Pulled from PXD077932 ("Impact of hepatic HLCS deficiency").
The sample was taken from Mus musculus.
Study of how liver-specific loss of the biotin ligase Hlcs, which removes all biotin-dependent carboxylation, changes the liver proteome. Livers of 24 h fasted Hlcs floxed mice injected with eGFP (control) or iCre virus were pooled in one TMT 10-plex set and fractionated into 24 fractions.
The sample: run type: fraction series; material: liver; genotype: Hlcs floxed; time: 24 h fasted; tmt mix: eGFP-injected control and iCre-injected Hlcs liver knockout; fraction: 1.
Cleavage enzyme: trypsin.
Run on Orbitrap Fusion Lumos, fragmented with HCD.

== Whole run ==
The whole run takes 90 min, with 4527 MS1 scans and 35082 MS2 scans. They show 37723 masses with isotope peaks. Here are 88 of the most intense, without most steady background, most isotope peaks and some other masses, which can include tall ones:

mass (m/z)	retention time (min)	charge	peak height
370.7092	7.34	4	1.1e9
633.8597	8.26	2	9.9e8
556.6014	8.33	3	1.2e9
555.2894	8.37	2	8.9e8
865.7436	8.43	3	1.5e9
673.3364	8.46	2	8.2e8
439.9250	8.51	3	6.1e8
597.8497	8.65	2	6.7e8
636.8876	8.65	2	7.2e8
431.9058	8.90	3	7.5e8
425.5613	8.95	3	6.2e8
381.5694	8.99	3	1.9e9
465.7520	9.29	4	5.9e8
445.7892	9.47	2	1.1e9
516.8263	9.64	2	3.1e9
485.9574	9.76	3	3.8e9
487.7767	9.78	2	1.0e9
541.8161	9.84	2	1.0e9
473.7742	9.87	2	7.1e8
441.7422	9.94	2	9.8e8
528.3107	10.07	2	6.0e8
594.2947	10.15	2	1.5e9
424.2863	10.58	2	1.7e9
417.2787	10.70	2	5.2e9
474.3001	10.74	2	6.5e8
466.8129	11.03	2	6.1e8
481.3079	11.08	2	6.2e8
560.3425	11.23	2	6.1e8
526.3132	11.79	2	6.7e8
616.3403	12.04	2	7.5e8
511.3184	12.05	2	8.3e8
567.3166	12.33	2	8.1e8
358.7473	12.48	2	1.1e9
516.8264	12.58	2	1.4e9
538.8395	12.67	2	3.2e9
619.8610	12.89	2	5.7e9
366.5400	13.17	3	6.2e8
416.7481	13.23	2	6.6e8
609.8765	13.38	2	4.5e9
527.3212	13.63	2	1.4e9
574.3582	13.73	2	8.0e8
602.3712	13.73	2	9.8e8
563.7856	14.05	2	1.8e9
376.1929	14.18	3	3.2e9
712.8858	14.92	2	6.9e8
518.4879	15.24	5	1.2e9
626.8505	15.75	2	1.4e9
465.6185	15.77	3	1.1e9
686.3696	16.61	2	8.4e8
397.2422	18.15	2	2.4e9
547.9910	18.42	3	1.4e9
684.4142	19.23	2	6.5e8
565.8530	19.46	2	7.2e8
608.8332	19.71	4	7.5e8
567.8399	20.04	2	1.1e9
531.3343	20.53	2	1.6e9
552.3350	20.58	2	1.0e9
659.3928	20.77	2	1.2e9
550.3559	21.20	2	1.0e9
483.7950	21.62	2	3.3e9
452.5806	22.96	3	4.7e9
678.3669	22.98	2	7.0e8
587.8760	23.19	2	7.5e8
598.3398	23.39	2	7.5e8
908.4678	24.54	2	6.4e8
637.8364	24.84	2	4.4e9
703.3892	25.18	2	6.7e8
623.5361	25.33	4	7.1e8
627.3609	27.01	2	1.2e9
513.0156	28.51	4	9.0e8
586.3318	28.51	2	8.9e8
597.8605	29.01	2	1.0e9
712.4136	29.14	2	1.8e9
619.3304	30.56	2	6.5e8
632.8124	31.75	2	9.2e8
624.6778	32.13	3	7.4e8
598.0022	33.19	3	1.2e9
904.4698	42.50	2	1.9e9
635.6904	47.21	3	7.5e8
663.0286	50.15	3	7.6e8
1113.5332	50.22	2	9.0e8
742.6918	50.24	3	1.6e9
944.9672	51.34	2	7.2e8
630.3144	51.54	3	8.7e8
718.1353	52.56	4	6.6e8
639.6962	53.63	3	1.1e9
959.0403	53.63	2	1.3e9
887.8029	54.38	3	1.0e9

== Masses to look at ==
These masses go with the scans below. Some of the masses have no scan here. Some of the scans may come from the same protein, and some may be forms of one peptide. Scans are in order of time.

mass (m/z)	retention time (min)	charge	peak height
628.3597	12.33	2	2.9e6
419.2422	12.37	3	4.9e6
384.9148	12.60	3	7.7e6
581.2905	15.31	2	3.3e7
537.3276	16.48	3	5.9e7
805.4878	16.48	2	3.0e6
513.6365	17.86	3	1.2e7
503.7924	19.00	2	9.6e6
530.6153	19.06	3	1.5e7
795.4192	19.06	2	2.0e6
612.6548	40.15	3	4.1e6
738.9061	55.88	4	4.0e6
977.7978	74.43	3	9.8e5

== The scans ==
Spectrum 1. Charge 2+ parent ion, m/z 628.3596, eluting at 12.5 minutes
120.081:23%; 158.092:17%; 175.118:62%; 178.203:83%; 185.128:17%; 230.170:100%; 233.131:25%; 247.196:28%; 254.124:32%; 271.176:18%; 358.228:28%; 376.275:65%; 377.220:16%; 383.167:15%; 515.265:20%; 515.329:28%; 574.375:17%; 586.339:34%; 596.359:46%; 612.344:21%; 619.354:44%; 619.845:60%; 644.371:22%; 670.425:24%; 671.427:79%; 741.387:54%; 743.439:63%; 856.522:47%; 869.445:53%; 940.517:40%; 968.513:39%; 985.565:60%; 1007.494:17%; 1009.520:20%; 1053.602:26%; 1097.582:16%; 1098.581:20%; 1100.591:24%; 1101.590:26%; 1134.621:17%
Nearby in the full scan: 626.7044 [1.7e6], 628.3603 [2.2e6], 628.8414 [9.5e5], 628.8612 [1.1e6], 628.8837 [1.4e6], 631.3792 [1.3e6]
Assignment: NREIVEQVIR 0.99
From: Hydroxylysine kinase (Hykk, Q5U5V2)
Peak annotations:
120.081:23% <?>; 158.092:17% <y1-NH3>; 175.118:62% <y1>; 178.203:83% <?>; 185.128:17% <?>; 230.170:100% <?>; 233.131:25% <?>; 247.196:28% <?>; 254.124:32% <b2-NH3>; 271.176:18% <y2-NH3>; 358.228:28% <?>; 376.275:65% <?>; 377.220:16% <?>; 383.167:15% <b3-NH3>; 515.265:20% <?>; 515.329:28% <y4>; 574.375:17% <?>; 586.339:34% <?>; 596.359:46% <?>; 612.344:21% <b5>; 619.354:44% <prec-H2O 2+>; 619.845:60% <prec-NH3 2+>; 644.371:22% <y5>; 670.425:24% <?>; 671.427:79% <?>; 741.387:54% <b6>; 743.439:63% <y6>; 856.522:47% <y7>; 869.445:53% <b7>; 940.517:40% <a8>; 968.513:39% <b8>; 985.565:60% <y8>; 1007.494:17% <?>; 1009.520:20% <?>; 1053.602:26% <?>; 1097.582:16% <?>; 1098.581:20% <?>; 1100.591:24% <?>; 1101.590:26% <?>; 1134.621:17% <?>

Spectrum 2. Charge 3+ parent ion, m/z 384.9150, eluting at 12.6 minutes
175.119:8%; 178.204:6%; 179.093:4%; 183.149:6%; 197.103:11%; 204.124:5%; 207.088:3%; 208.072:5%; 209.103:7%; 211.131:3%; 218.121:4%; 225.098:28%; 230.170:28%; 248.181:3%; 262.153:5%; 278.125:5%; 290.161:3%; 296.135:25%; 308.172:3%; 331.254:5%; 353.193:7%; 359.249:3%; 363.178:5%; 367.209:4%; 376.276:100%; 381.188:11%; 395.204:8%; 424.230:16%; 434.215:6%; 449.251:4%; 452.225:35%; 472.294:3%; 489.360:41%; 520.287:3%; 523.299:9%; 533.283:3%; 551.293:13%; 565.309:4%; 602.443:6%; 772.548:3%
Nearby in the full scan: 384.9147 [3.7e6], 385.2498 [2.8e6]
Assignment: GVSHAVLLK[TMT6plex] 0.99
From: All-trans-retinol 13,14-reductase (Retsat, Q64FW2)
Peak annotations:
175.119:8% <?>; 178.204:6% <?>; 179.093:4% <?>; 183.149:6% <?>; 197.103:11% <SH-CO internal>; 204.124:5% <?>; 207.088:3% <SH-H2O internal>; 208.072:5% <?>; 209.103:7% <HA internal>; 211.131:3% <?>; 218.121:4% <?>; 225.098:28% <SH internal>; 230.170:28% <intact tag>; 248.181:3% <?>; 262.153:5% <?>; 278.125:5% <SHA-H2O internal>; 290.161:3% <?>; 296.135:25% <SHA internal>; 308.172:3% <HAV internal>; 331.254:5% <?>; 353.193:7% <a4>; 359.249:3% <y1-NH3>; 363.178:5% <b4-H2O>; 367.209:4% <?>; 376.276:100% <y1>; 381.188:11% <b4>; 395.204:8% <VSHA internal>; 424.230:16% <a5>; 434.215:6% <b5-H2O>; 449.251:4% <?>; 452.225:35% <b5>; 472.294:3% <?>; 489.360:41% <y2>; 520.287:3% <?>; 523.299:9% <a6>; 533.283:3% <b6-H2O>; 551.293:13% <b6>; 565.309:4% <?>; 602.443:6% <y3>; 772.548:3% <y5>

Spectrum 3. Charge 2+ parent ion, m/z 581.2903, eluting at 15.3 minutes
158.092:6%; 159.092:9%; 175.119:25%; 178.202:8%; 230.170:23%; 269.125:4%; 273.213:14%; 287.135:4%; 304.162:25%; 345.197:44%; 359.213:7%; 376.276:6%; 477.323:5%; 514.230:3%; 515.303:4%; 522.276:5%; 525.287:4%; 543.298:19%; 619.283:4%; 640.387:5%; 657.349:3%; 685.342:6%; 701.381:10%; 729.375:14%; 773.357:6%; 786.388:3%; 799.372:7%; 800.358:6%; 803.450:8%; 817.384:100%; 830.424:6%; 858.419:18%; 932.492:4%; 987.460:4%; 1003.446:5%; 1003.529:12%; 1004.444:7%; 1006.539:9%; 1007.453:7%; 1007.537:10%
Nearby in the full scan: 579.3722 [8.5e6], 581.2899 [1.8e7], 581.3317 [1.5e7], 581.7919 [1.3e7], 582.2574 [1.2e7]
Assignment: [TMT6plex]-DPTWEER 0.99
From: All-trans-retinol 13,14-reductase (Retsat, Q64FW2)
Peak annotations:
158.092:6% <y1-NH3>; 159.092:9% <imm W>; 175.119:25% <y1>; 178.202:8% <?>; 230.170:23% <intact tag>; 269.125:4% <?>; 273.213:14% <?>; 287.135:4% <y2-NH3>; 304.162:25% <y2>; 345.197:44% <b1>; 359.213:7% <?>; 376.276:6% <?>; 477.323:5% <?>; 514.230:3% <PTWE internal>; 515.303:4% <a3>; 522.276:5% <?>; 525.287:4% <b3-H2O>; 543.298:19% <b3>; 619.283:4% <y4>; 640.387:5% <?>; 657.349:3% <?>; 685.342:6% <?>; 701.381:10% <a4>; 729.375:14% <b4>; 773.357:6% <?>; 786.388:3% <?>; 799.372:7% <y6-H2O>; 800.358:6% <y6-NH3>; 803.450:8% <?>; 817.384:100% <y6>; 830.424:6% <a5>; 858.419:18% <b5>; 932.492:4% <?>; 987.460:4% <b6>; 1003.446:5% <?>; 1003.529:12% <?>; 1004.444:7% <?>; 1006.539:9% <?>; 1007.453:7% <?>; 1007.537:10% <?>

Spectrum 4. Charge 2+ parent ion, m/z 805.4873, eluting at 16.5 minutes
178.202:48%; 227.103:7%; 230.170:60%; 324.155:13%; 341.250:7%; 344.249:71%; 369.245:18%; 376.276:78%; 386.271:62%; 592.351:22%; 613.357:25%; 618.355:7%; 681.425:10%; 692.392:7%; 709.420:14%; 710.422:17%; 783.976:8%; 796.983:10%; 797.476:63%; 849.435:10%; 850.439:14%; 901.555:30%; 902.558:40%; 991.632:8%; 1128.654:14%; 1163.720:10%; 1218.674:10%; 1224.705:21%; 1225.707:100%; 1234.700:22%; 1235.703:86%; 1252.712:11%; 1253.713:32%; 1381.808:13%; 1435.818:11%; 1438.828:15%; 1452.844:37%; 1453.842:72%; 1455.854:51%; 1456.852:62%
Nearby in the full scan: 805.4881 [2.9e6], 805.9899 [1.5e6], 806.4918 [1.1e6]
Assignment: [TMT6plex]-RPPEPLVTDK[TMT6plex] 0.90
From: All-trans-retinol 13,14-reductase (Retsat, Q64FW2)
Peak annotations:
178.202:48% <?>; 227.103:7% <?>; 230.170:60% <intact tag>; 324.155:13% <PPE internal>; 341.250:7% <?>; 344.249:71% <?>; 369.245:18% <?>; 376.276:78% <y1>; 386.271:62% <b1>; 592.351:22% <y3>; 613.357:25% <?>; 618.355:7% <?>; 681.425:10% <a4>; 692.392:7% <b4-NH3>; 709.420:14% <b4>; 710.422:17% <?>; 783.976:8% <?>; 796.983:10% <?>; 797.476:63% <?>; 849.435:10% <?>; 850.439:14% <?>; 901.555:30% <y6>; 902.558:40% <?>; 991.632:8% <?>; 1128.654:14% <?>; 1163.720:10% <?>; 1218.674:10% <?>; 1224.705:21% <y9>; 1225.707:100% <?>; 1234.700:22% <b9>; 1235.703:86% <?>; 1252.712:11% <?>; 1253.713:32% <?>; 1381.808:13% <?>; 1435.818:11% <?>; 1438.828:15% <?>; 1452.844:37% <?>; 1453.842:72% <?>; 1455.854:51% <?>; 1456.852:62% <?>

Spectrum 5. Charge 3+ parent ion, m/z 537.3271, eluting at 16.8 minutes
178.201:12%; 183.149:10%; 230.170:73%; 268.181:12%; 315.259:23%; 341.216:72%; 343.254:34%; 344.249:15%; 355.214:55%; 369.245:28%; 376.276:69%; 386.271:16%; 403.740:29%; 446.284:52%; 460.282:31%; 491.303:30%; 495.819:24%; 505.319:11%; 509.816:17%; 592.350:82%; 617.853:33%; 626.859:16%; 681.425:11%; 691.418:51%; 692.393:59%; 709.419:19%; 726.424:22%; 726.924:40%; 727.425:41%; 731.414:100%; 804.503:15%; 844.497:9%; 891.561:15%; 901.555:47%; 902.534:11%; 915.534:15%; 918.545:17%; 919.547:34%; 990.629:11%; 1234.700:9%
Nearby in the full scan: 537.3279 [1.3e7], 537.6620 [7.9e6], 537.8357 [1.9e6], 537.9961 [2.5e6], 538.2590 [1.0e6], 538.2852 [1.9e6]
The same neutral mass as scan 4, at another charge and at about the same time. Recurring here: that scan's b1, b4, b9, y1, y3 and y6.
Assignment: [TMT6plex]-RPPEPLVTDK[TMT6plex] 0.99
From: All-trans-retinol 13,14-reductase (Retsat, Q64FW2)
Peak annotations:
178.201:12% <?>; 183.149:10% <?>; 230.170:73% <intact tag>; 268.181:12% <?>; 315.259:23% <?>; 341.216:72% <?>; 343.254:34% <?>; 344.249:15% <?>; 355.214:55% <b4 2+>; 369.245:28% <?>; 376.276:69% <y1>; 386.271:16% <b1>; 403.740:29% <b5 2+>; 446.284:52% <?>; 460.282:31% <b6 2+>; 491.303:30% <y2>; 495.819:24% <?>; 505.319:11% <?>; 509.816:17% <b7 2+>; 592.350:82% <y3>; 617.853:33% <b9 2+>; 626.859:16% <?>; 681.425:11% <a4>; 691.418:51% <y4>; 692.393:59% <b4-NH3>; 709.419:19% <b4>; 726.424:22% <?>; 726.924:40% <?>; 727.425:41% <?>; 731.414:100% <?>; 804.503:15% <y5>; 844.497:9% <?>; 891.561:15% <?>; 901.555:47% <y6>; 902.534:11% <b6-NH3>; 915.534:15% <?>; 918.545:17% <?>; 919.547:34% <?>; 990.629:11% <?>; 1234.700:9% <b9>

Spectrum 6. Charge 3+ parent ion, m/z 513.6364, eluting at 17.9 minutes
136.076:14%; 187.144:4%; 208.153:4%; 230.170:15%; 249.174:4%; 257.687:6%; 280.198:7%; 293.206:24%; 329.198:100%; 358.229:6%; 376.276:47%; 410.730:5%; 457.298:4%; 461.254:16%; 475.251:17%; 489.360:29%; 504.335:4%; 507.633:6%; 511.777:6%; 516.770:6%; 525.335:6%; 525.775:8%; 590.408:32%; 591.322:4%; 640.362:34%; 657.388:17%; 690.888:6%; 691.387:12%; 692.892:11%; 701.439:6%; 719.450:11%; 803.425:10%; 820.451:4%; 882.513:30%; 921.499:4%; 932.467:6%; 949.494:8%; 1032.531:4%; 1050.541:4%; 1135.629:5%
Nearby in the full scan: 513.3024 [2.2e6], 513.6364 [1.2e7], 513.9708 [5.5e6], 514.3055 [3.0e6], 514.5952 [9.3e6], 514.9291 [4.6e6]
Assignment: [TMT6plex]-RGVDYETLK[TMT6plex] 0.99
From: All-trans-retinol 13,14-reductase (Retsat, Q64FW2)
Peak annotations:
136.076:14% <imm Y>; 187.144:4% <?>; 208.153:4% <?>; 230.170:15% <intact tag>; 249.174:4% <?>; 257.687:6% <?>; 280.198:7% <?>; 293.206:24% <?>; 329.198:100% <b4 2+>; 358.229:6% <?>; 376.276:47% <y1>; 410.730:5% <b5 2+>; 457.298:4% <?>; 461.254:16% <?>; 475.251:17% <b6 2+>; 489.360:29% <y2>; 504.335:4% <?>; 507.633:6% <prec-H2O 3+>; 511.777:6% <?>; 516.770:6% <b7-H2O 2+>; 525.335:6% <b3-NH3>; 525.775:8% <b7 2+>; 590.408:32% <y3>; 591.322:4% <?>; 640.362:34% <b4-NH3>; 657.388:17% <b4>; 690.888:6% <?>; 691.387:12% <?>; 692.892:11% <?>; 701.439:6% <y4-H2O>; 719.450:11% <y4>; 803.425:10% <b5-NH3>; 820.451:4% <b5>; 882.513:30% <y5>; 921.499:4% <a6>; 932.467:6% <b6-NH3>; 949.494:8% <b6>; 1032.531:4% <b7-H2O>; 1050.541:4% <b7>; 1135.629:5% <y8-H2O>

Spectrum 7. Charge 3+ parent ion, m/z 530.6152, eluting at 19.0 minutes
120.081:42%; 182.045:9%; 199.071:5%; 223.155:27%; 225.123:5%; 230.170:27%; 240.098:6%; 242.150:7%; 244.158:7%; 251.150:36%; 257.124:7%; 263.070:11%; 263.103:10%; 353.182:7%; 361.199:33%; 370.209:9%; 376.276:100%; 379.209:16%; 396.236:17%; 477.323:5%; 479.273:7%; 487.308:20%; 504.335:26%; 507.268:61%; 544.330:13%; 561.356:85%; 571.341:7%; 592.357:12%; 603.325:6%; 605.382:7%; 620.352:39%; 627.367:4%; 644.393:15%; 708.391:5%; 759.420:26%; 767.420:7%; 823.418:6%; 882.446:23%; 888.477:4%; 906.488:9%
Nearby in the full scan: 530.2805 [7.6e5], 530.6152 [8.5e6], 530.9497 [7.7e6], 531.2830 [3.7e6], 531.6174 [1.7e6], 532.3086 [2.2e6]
Assignment: HLQQLFDM[Oxidation]GQK[TMT6plex] 0.99
From: Hydroxylysine kinase (Hykk, Q5U5V2)
Peak annotations:
120.081:42% <imm F>; 182.045:9% <?>; 199.071:5% <?>; 223.155:27% <a2>; 225.123:5% <?>; 230.170:27% <intact tag>; 240.098:6% <?>; 242.150:7% <LQ internal>; 244.158:7% <y2-NH3 2+>; 251.150:36% <b2>; 257.124:7% <QQ internal>; 263.070:11% <DM[Oxidation] internal>; 263.103:10% <FD internal>; 353.182:7% <?>; 361.199:33% <b3-H2O>; 370.209:9% <LQQ internal>; 376.276:100% <y1>; 379.209:16% <b3>; 396.236:17% <?>; 477.323:5% <?>; 479.273:7% <a4>; 487.308:20% <y2-NH3>; 504.335:26% <y2>; 507.268:61% <b4>; 544.330:13% <y3-NH3>; 561.356:85% <y3>; 571.341:7% <?>; 592.357:12% <a5>; 603.325:6% <b5-NH3>; 605.382:7% <?>; 620.352:39% <b5>; 627.367:4% <?>; 644.393:15% <y4-CH4SO>; 708.391:5% <y4>; 759.420:26% <y5-CH4SO>; 767.420:7% <b6>; 823.418:6% <y5>; 882.446:23% <b7>; 888.477:4% <?>; 906.488:9% <y6-CH4SO>

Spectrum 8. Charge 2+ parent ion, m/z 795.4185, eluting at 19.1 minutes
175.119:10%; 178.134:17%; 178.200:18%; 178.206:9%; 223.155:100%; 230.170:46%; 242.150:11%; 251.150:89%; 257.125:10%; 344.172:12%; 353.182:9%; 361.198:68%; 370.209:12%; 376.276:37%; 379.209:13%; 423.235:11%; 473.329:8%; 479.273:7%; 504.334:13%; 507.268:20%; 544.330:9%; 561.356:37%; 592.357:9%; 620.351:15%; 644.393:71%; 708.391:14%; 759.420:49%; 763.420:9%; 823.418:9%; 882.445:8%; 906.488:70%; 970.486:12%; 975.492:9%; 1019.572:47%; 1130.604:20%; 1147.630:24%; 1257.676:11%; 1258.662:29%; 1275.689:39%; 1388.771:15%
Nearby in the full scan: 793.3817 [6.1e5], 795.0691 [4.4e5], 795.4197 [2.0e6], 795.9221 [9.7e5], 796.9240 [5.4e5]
Same neutral mass as scan 7, in a different charge state and at about the same time. Recurring here: that scan's b4, b5, b7, y1, y2, y3, y4 and y5.
Assignment: HLQQLFDM[Oxidation]GQK[TMT6plex] 0.99
From: Hydroxylysine kinase (Hykk, Q5U5V2)
Peak annotations:
175.119:10% <?>; 178.134:17% <?>; 178.200:18% <?>; 178.206:9% <?>; 223.155:100% <a2>; 230.170:46% <intact tag>; 242.150:11% <LQ internal>; 251.150:89% <b2>; 257.125:10% <QQ internal>; 344.172:12% <?>; 353.182:9% <?>; 361.198:68% <b3-H2O>; 370.209:12% <LQQ internal>; 376.276:37% <y1>; 379.209:13% <b3>; 423.235:11% <?>; 473.329:8% <?>; 479.273:7% <a4>; 504.334:13% <y2>; 507.268:20% <b4>; 544.330:9% <y3-NH3>; 561.356:37% <y3>; 592.357:9% <a5>; 620.351:15% <b5>; 644.393:71% <y4-CH4SO>; 708.391:14% <y4>; 759.420:49% <y5-CH4SO>; 763.420:9% <prec-CH4SO 2+>; 823.418:9% <y5>; 882.445:8% <b7>; 906.488:70% <y6-CH4SO>; 970.486:12% <y6>; 975.492:9% <?>; 1019.572:47% <y7-CH4SO>; 1130.604:20% <?>; 1147.630:24% <y8-CH4SO>; 1257.676:11% <?>; 1258.662:29% <?>; 1275.689:39% <y9-CH4SO>; 1388.771:15% <y10-CH4SO>

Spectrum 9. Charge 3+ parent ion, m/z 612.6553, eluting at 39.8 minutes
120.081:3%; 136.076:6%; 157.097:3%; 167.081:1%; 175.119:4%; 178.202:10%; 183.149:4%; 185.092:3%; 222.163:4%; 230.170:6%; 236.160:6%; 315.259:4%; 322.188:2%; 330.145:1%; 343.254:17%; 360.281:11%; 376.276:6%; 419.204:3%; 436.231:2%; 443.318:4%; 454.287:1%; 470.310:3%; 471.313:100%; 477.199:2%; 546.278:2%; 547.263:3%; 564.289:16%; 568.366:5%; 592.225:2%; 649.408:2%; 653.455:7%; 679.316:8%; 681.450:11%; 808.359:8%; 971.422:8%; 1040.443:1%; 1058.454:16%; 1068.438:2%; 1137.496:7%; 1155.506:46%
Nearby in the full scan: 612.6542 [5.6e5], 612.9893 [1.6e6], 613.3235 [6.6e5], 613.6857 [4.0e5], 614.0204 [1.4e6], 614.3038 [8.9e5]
Assignment: [TMT6plex]-IQPLPSYEDQNFR 0.99
From: Hydroxylysine kinase (Hykk, Q5U5V2)
Peak annotations:
120.081:3% <imm F>; 136.076:6% <imm Y>; 157.097:3% <PS-CO internal>; 167.081:1% <PS-H2O internal>; 175.119:4% <y1>; 178.202:10% <?>; 183.149:4% <?>; 185.092:3% <PS internal>; 222.163:4% <?>; 230.170:6% <intact tag>; 236.160:6% <?>; 315.259:4% <a1>; 322.188:2% <y2>; 330.145:1% <?>; 343.254:17% <b1>; 360.281:11% <?>; 376.276:6% <?>; 419.204:3% <y3-NH3>; 436.231:2% <y3>; 443.318:4% <a2>; 454.287:1% <b2-NH3>; 470.310:3% <?>; 471.313:100% <b2>; 477.199:2% <PSYE internal>; 546.278:2% <y4-H2O>; 547.263:3% <y4-NH3>; 564.289:16% <y4>; 568.366:5% <b3>; 592.225:2% <PSYED internal>; 649.408:2% <?>; 653.455:7% <a4>; 679.316:8% <y5>; 681.450:11% <b4>; 808.359:8% <y6>; 971.422:8% <y7>; 1040.443:1% <y8-H2O>; 1058.454:16% <y8>; 1068.438:2% <?>; 1137.496:7% <y9-H2O>; 1155.506:46% <y9>

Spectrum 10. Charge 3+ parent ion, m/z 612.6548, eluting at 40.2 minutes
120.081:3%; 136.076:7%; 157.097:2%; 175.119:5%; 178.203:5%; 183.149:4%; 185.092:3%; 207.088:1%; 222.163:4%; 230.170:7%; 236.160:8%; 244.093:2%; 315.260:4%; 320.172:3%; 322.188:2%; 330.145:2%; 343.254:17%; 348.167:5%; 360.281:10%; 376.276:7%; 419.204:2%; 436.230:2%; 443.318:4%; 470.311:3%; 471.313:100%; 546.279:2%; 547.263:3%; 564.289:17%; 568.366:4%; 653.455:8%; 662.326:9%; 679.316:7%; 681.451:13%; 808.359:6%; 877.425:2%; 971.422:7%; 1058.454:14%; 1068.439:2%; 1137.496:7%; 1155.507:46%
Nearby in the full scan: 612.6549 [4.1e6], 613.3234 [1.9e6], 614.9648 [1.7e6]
The same precursor as scan 9 and at about the same time. The peaks in common include that scan's y2, y3, y4, y5, y6, y7, y8 and y9.
Assignment: [TMT6plex]-IQPLPSYEDQNFR 0.99
From: Hydroxylysine kinase (Hykk, Q5U5V2)
Peak annotations:
120.081:3% <imm F>; 136.076:7% <imm Y>; 157.097:2% <PS-CO internal>; 175.119:5% <y1>; 178.203:5% <?>; 183.149:4% <?>; 185.092:3% <PS internal>; 207.088:1% <?>; 222.163:4% <?>; 230.170:7% <intact tag>; 236.160:8% <?>; 244.093:2% <DQ internal>; 315.260:4% <a1>; 320.172:3% <?>; 322.188:2% <y2>; 330.145:2% <?>; 343.254:17% <b1>; 348.167:5% <?>; 360.281:10% <?>; 376.276:7% <?>; 419.204:2% <y3-NH3>; 436.230:2% <y3>; 443.318:4% <a2>; 470.311:3% <?>; 471.313:100% <b2>; 546.279:2% <y4-H2O>; 547.263:3% <y4-NH3>; 564.289:17% <y4>; 568.366:4% <b3>; 653.455:8% <a4>; 662.326:9% <?>; 679.316:7% <y5>; 681.451:13% <b4>; 808.359:6% <y6>; 877.425:2% <?>; 971.422:7% <y7>; 1058.454:14% <y8>; 1068.439:2% <?>; 1137.496:7% <y9-H2O>; 1155.507:46% <y9>

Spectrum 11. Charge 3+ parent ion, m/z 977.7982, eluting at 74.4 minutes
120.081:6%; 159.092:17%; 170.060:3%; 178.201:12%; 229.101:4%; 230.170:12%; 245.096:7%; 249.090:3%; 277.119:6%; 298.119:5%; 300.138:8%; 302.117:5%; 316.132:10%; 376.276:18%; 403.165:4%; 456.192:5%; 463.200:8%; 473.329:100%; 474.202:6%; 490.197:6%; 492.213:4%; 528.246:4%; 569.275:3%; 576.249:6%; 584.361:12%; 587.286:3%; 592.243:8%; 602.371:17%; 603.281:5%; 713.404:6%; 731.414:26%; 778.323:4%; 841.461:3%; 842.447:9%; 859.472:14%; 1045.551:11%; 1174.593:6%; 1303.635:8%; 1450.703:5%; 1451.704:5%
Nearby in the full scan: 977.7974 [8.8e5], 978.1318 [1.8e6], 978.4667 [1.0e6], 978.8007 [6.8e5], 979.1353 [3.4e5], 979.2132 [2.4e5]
Assignment: STMTALVPM[Oxidation]AFEWFEEWQEEPK[TMT6plex] 0.85
From: All-trans-retinol 13,14-reductase (Retsat, Q64FW2)
Peak annotations:
120.081:6% <imm F>; 159.092:17% <imm W>; 170.060:3% <?>; 178.201:12% <?>; 229.101:4% <?>; 230.170:12% <intact tag>; 245.096:7% <PM[Oxidation] internal>; 249.090:3% <?>; 277.119:6% <FE internal>; 298.119:5% <?>; 300.138:8% <?>; 302.117:5% <b3-H2O>; 316.132:10% <PM[Oxidation]A internal>; 376.276:18% <y1>; 403.165:4% <b4-H2O>; 456.192:5% <?>; 463.200:8% <FEW internal>; 473.329:100% <y2>; 474.202:6% <b5-H2O>; 490.197:6% <?>; 492.213:4% <b5>; 528.246:4% <?>; 569.275:3% <?>; 576.249:6% <?>; 584.361:12% <y3-H2O>; 587.286:3% <b6-H2O>; 592.243:8% <EWFE internal>; 602.371:17% <y3>; 603.281:5% <?>; 713.404:6% <y4-H2O>; 731.414:26% <y4>; 778.323:4% <PM[Oxidation]AFEW internal>; 841.461:3% <y5-H2O>; 842.447:9% <y5-NH3>; 859.472:14% <y5>; 1045.551:11% <y6>; 1174.593:6% <y7>; 1303.635:8% <y8>; 1450.703:5% <y9>; 1451.704:5% <y9 isotope>

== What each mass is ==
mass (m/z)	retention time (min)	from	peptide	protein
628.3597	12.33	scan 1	NREIVEQVIR	Hykk
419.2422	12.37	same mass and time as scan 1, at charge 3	NREIVEQVIR	Hykk
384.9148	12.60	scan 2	GVSHAVLLK[TMT6plex]	Retsat
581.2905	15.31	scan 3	[TMT6plex]-DPTWEER	Retsat
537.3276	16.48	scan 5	[TMT6plex]-RPPEPLVTDK[TMT6plex]	Retsat
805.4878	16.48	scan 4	[TMT6plex]-RPPEPLVTDK[TMT6plex]	Retsat
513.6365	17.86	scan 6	[TMT6plex]-RGVDYETLK[TMT6plex]	Retsat
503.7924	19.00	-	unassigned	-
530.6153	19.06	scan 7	HLQQLFDM[Oxidation]GQK[TMT6plex]	Hykk
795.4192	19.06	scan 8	HLQQLFDM[Oxidation]GQK[TMT6plex]	Hykk
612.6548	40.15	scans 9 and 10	[TMT6plex]-IQPLPSYEDQNFR	Hykk
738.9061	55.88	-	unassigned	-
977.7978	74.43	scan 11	STMTALVPM[Oxidation]AFEWFEEWQEEPK[TMT6plex]	Retsat

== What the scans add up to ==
- Scans 1, 7, 8, 9 and 10: 3 peptides of Hydroxylysine kinase (Hykk, Q5U5V2). These scans cover residues 37-49, 199-208 and 347-357 of its 376 residues.
- Scans 2, 3, 4, 5, 6 and 11: 5 peptides of All-trans-retinol 13,14-reductase (Retsat, Q64FW2). These scans cover residues 38-47, 203-211, 446-452, 457-478 and 481-489 of its 609 residues.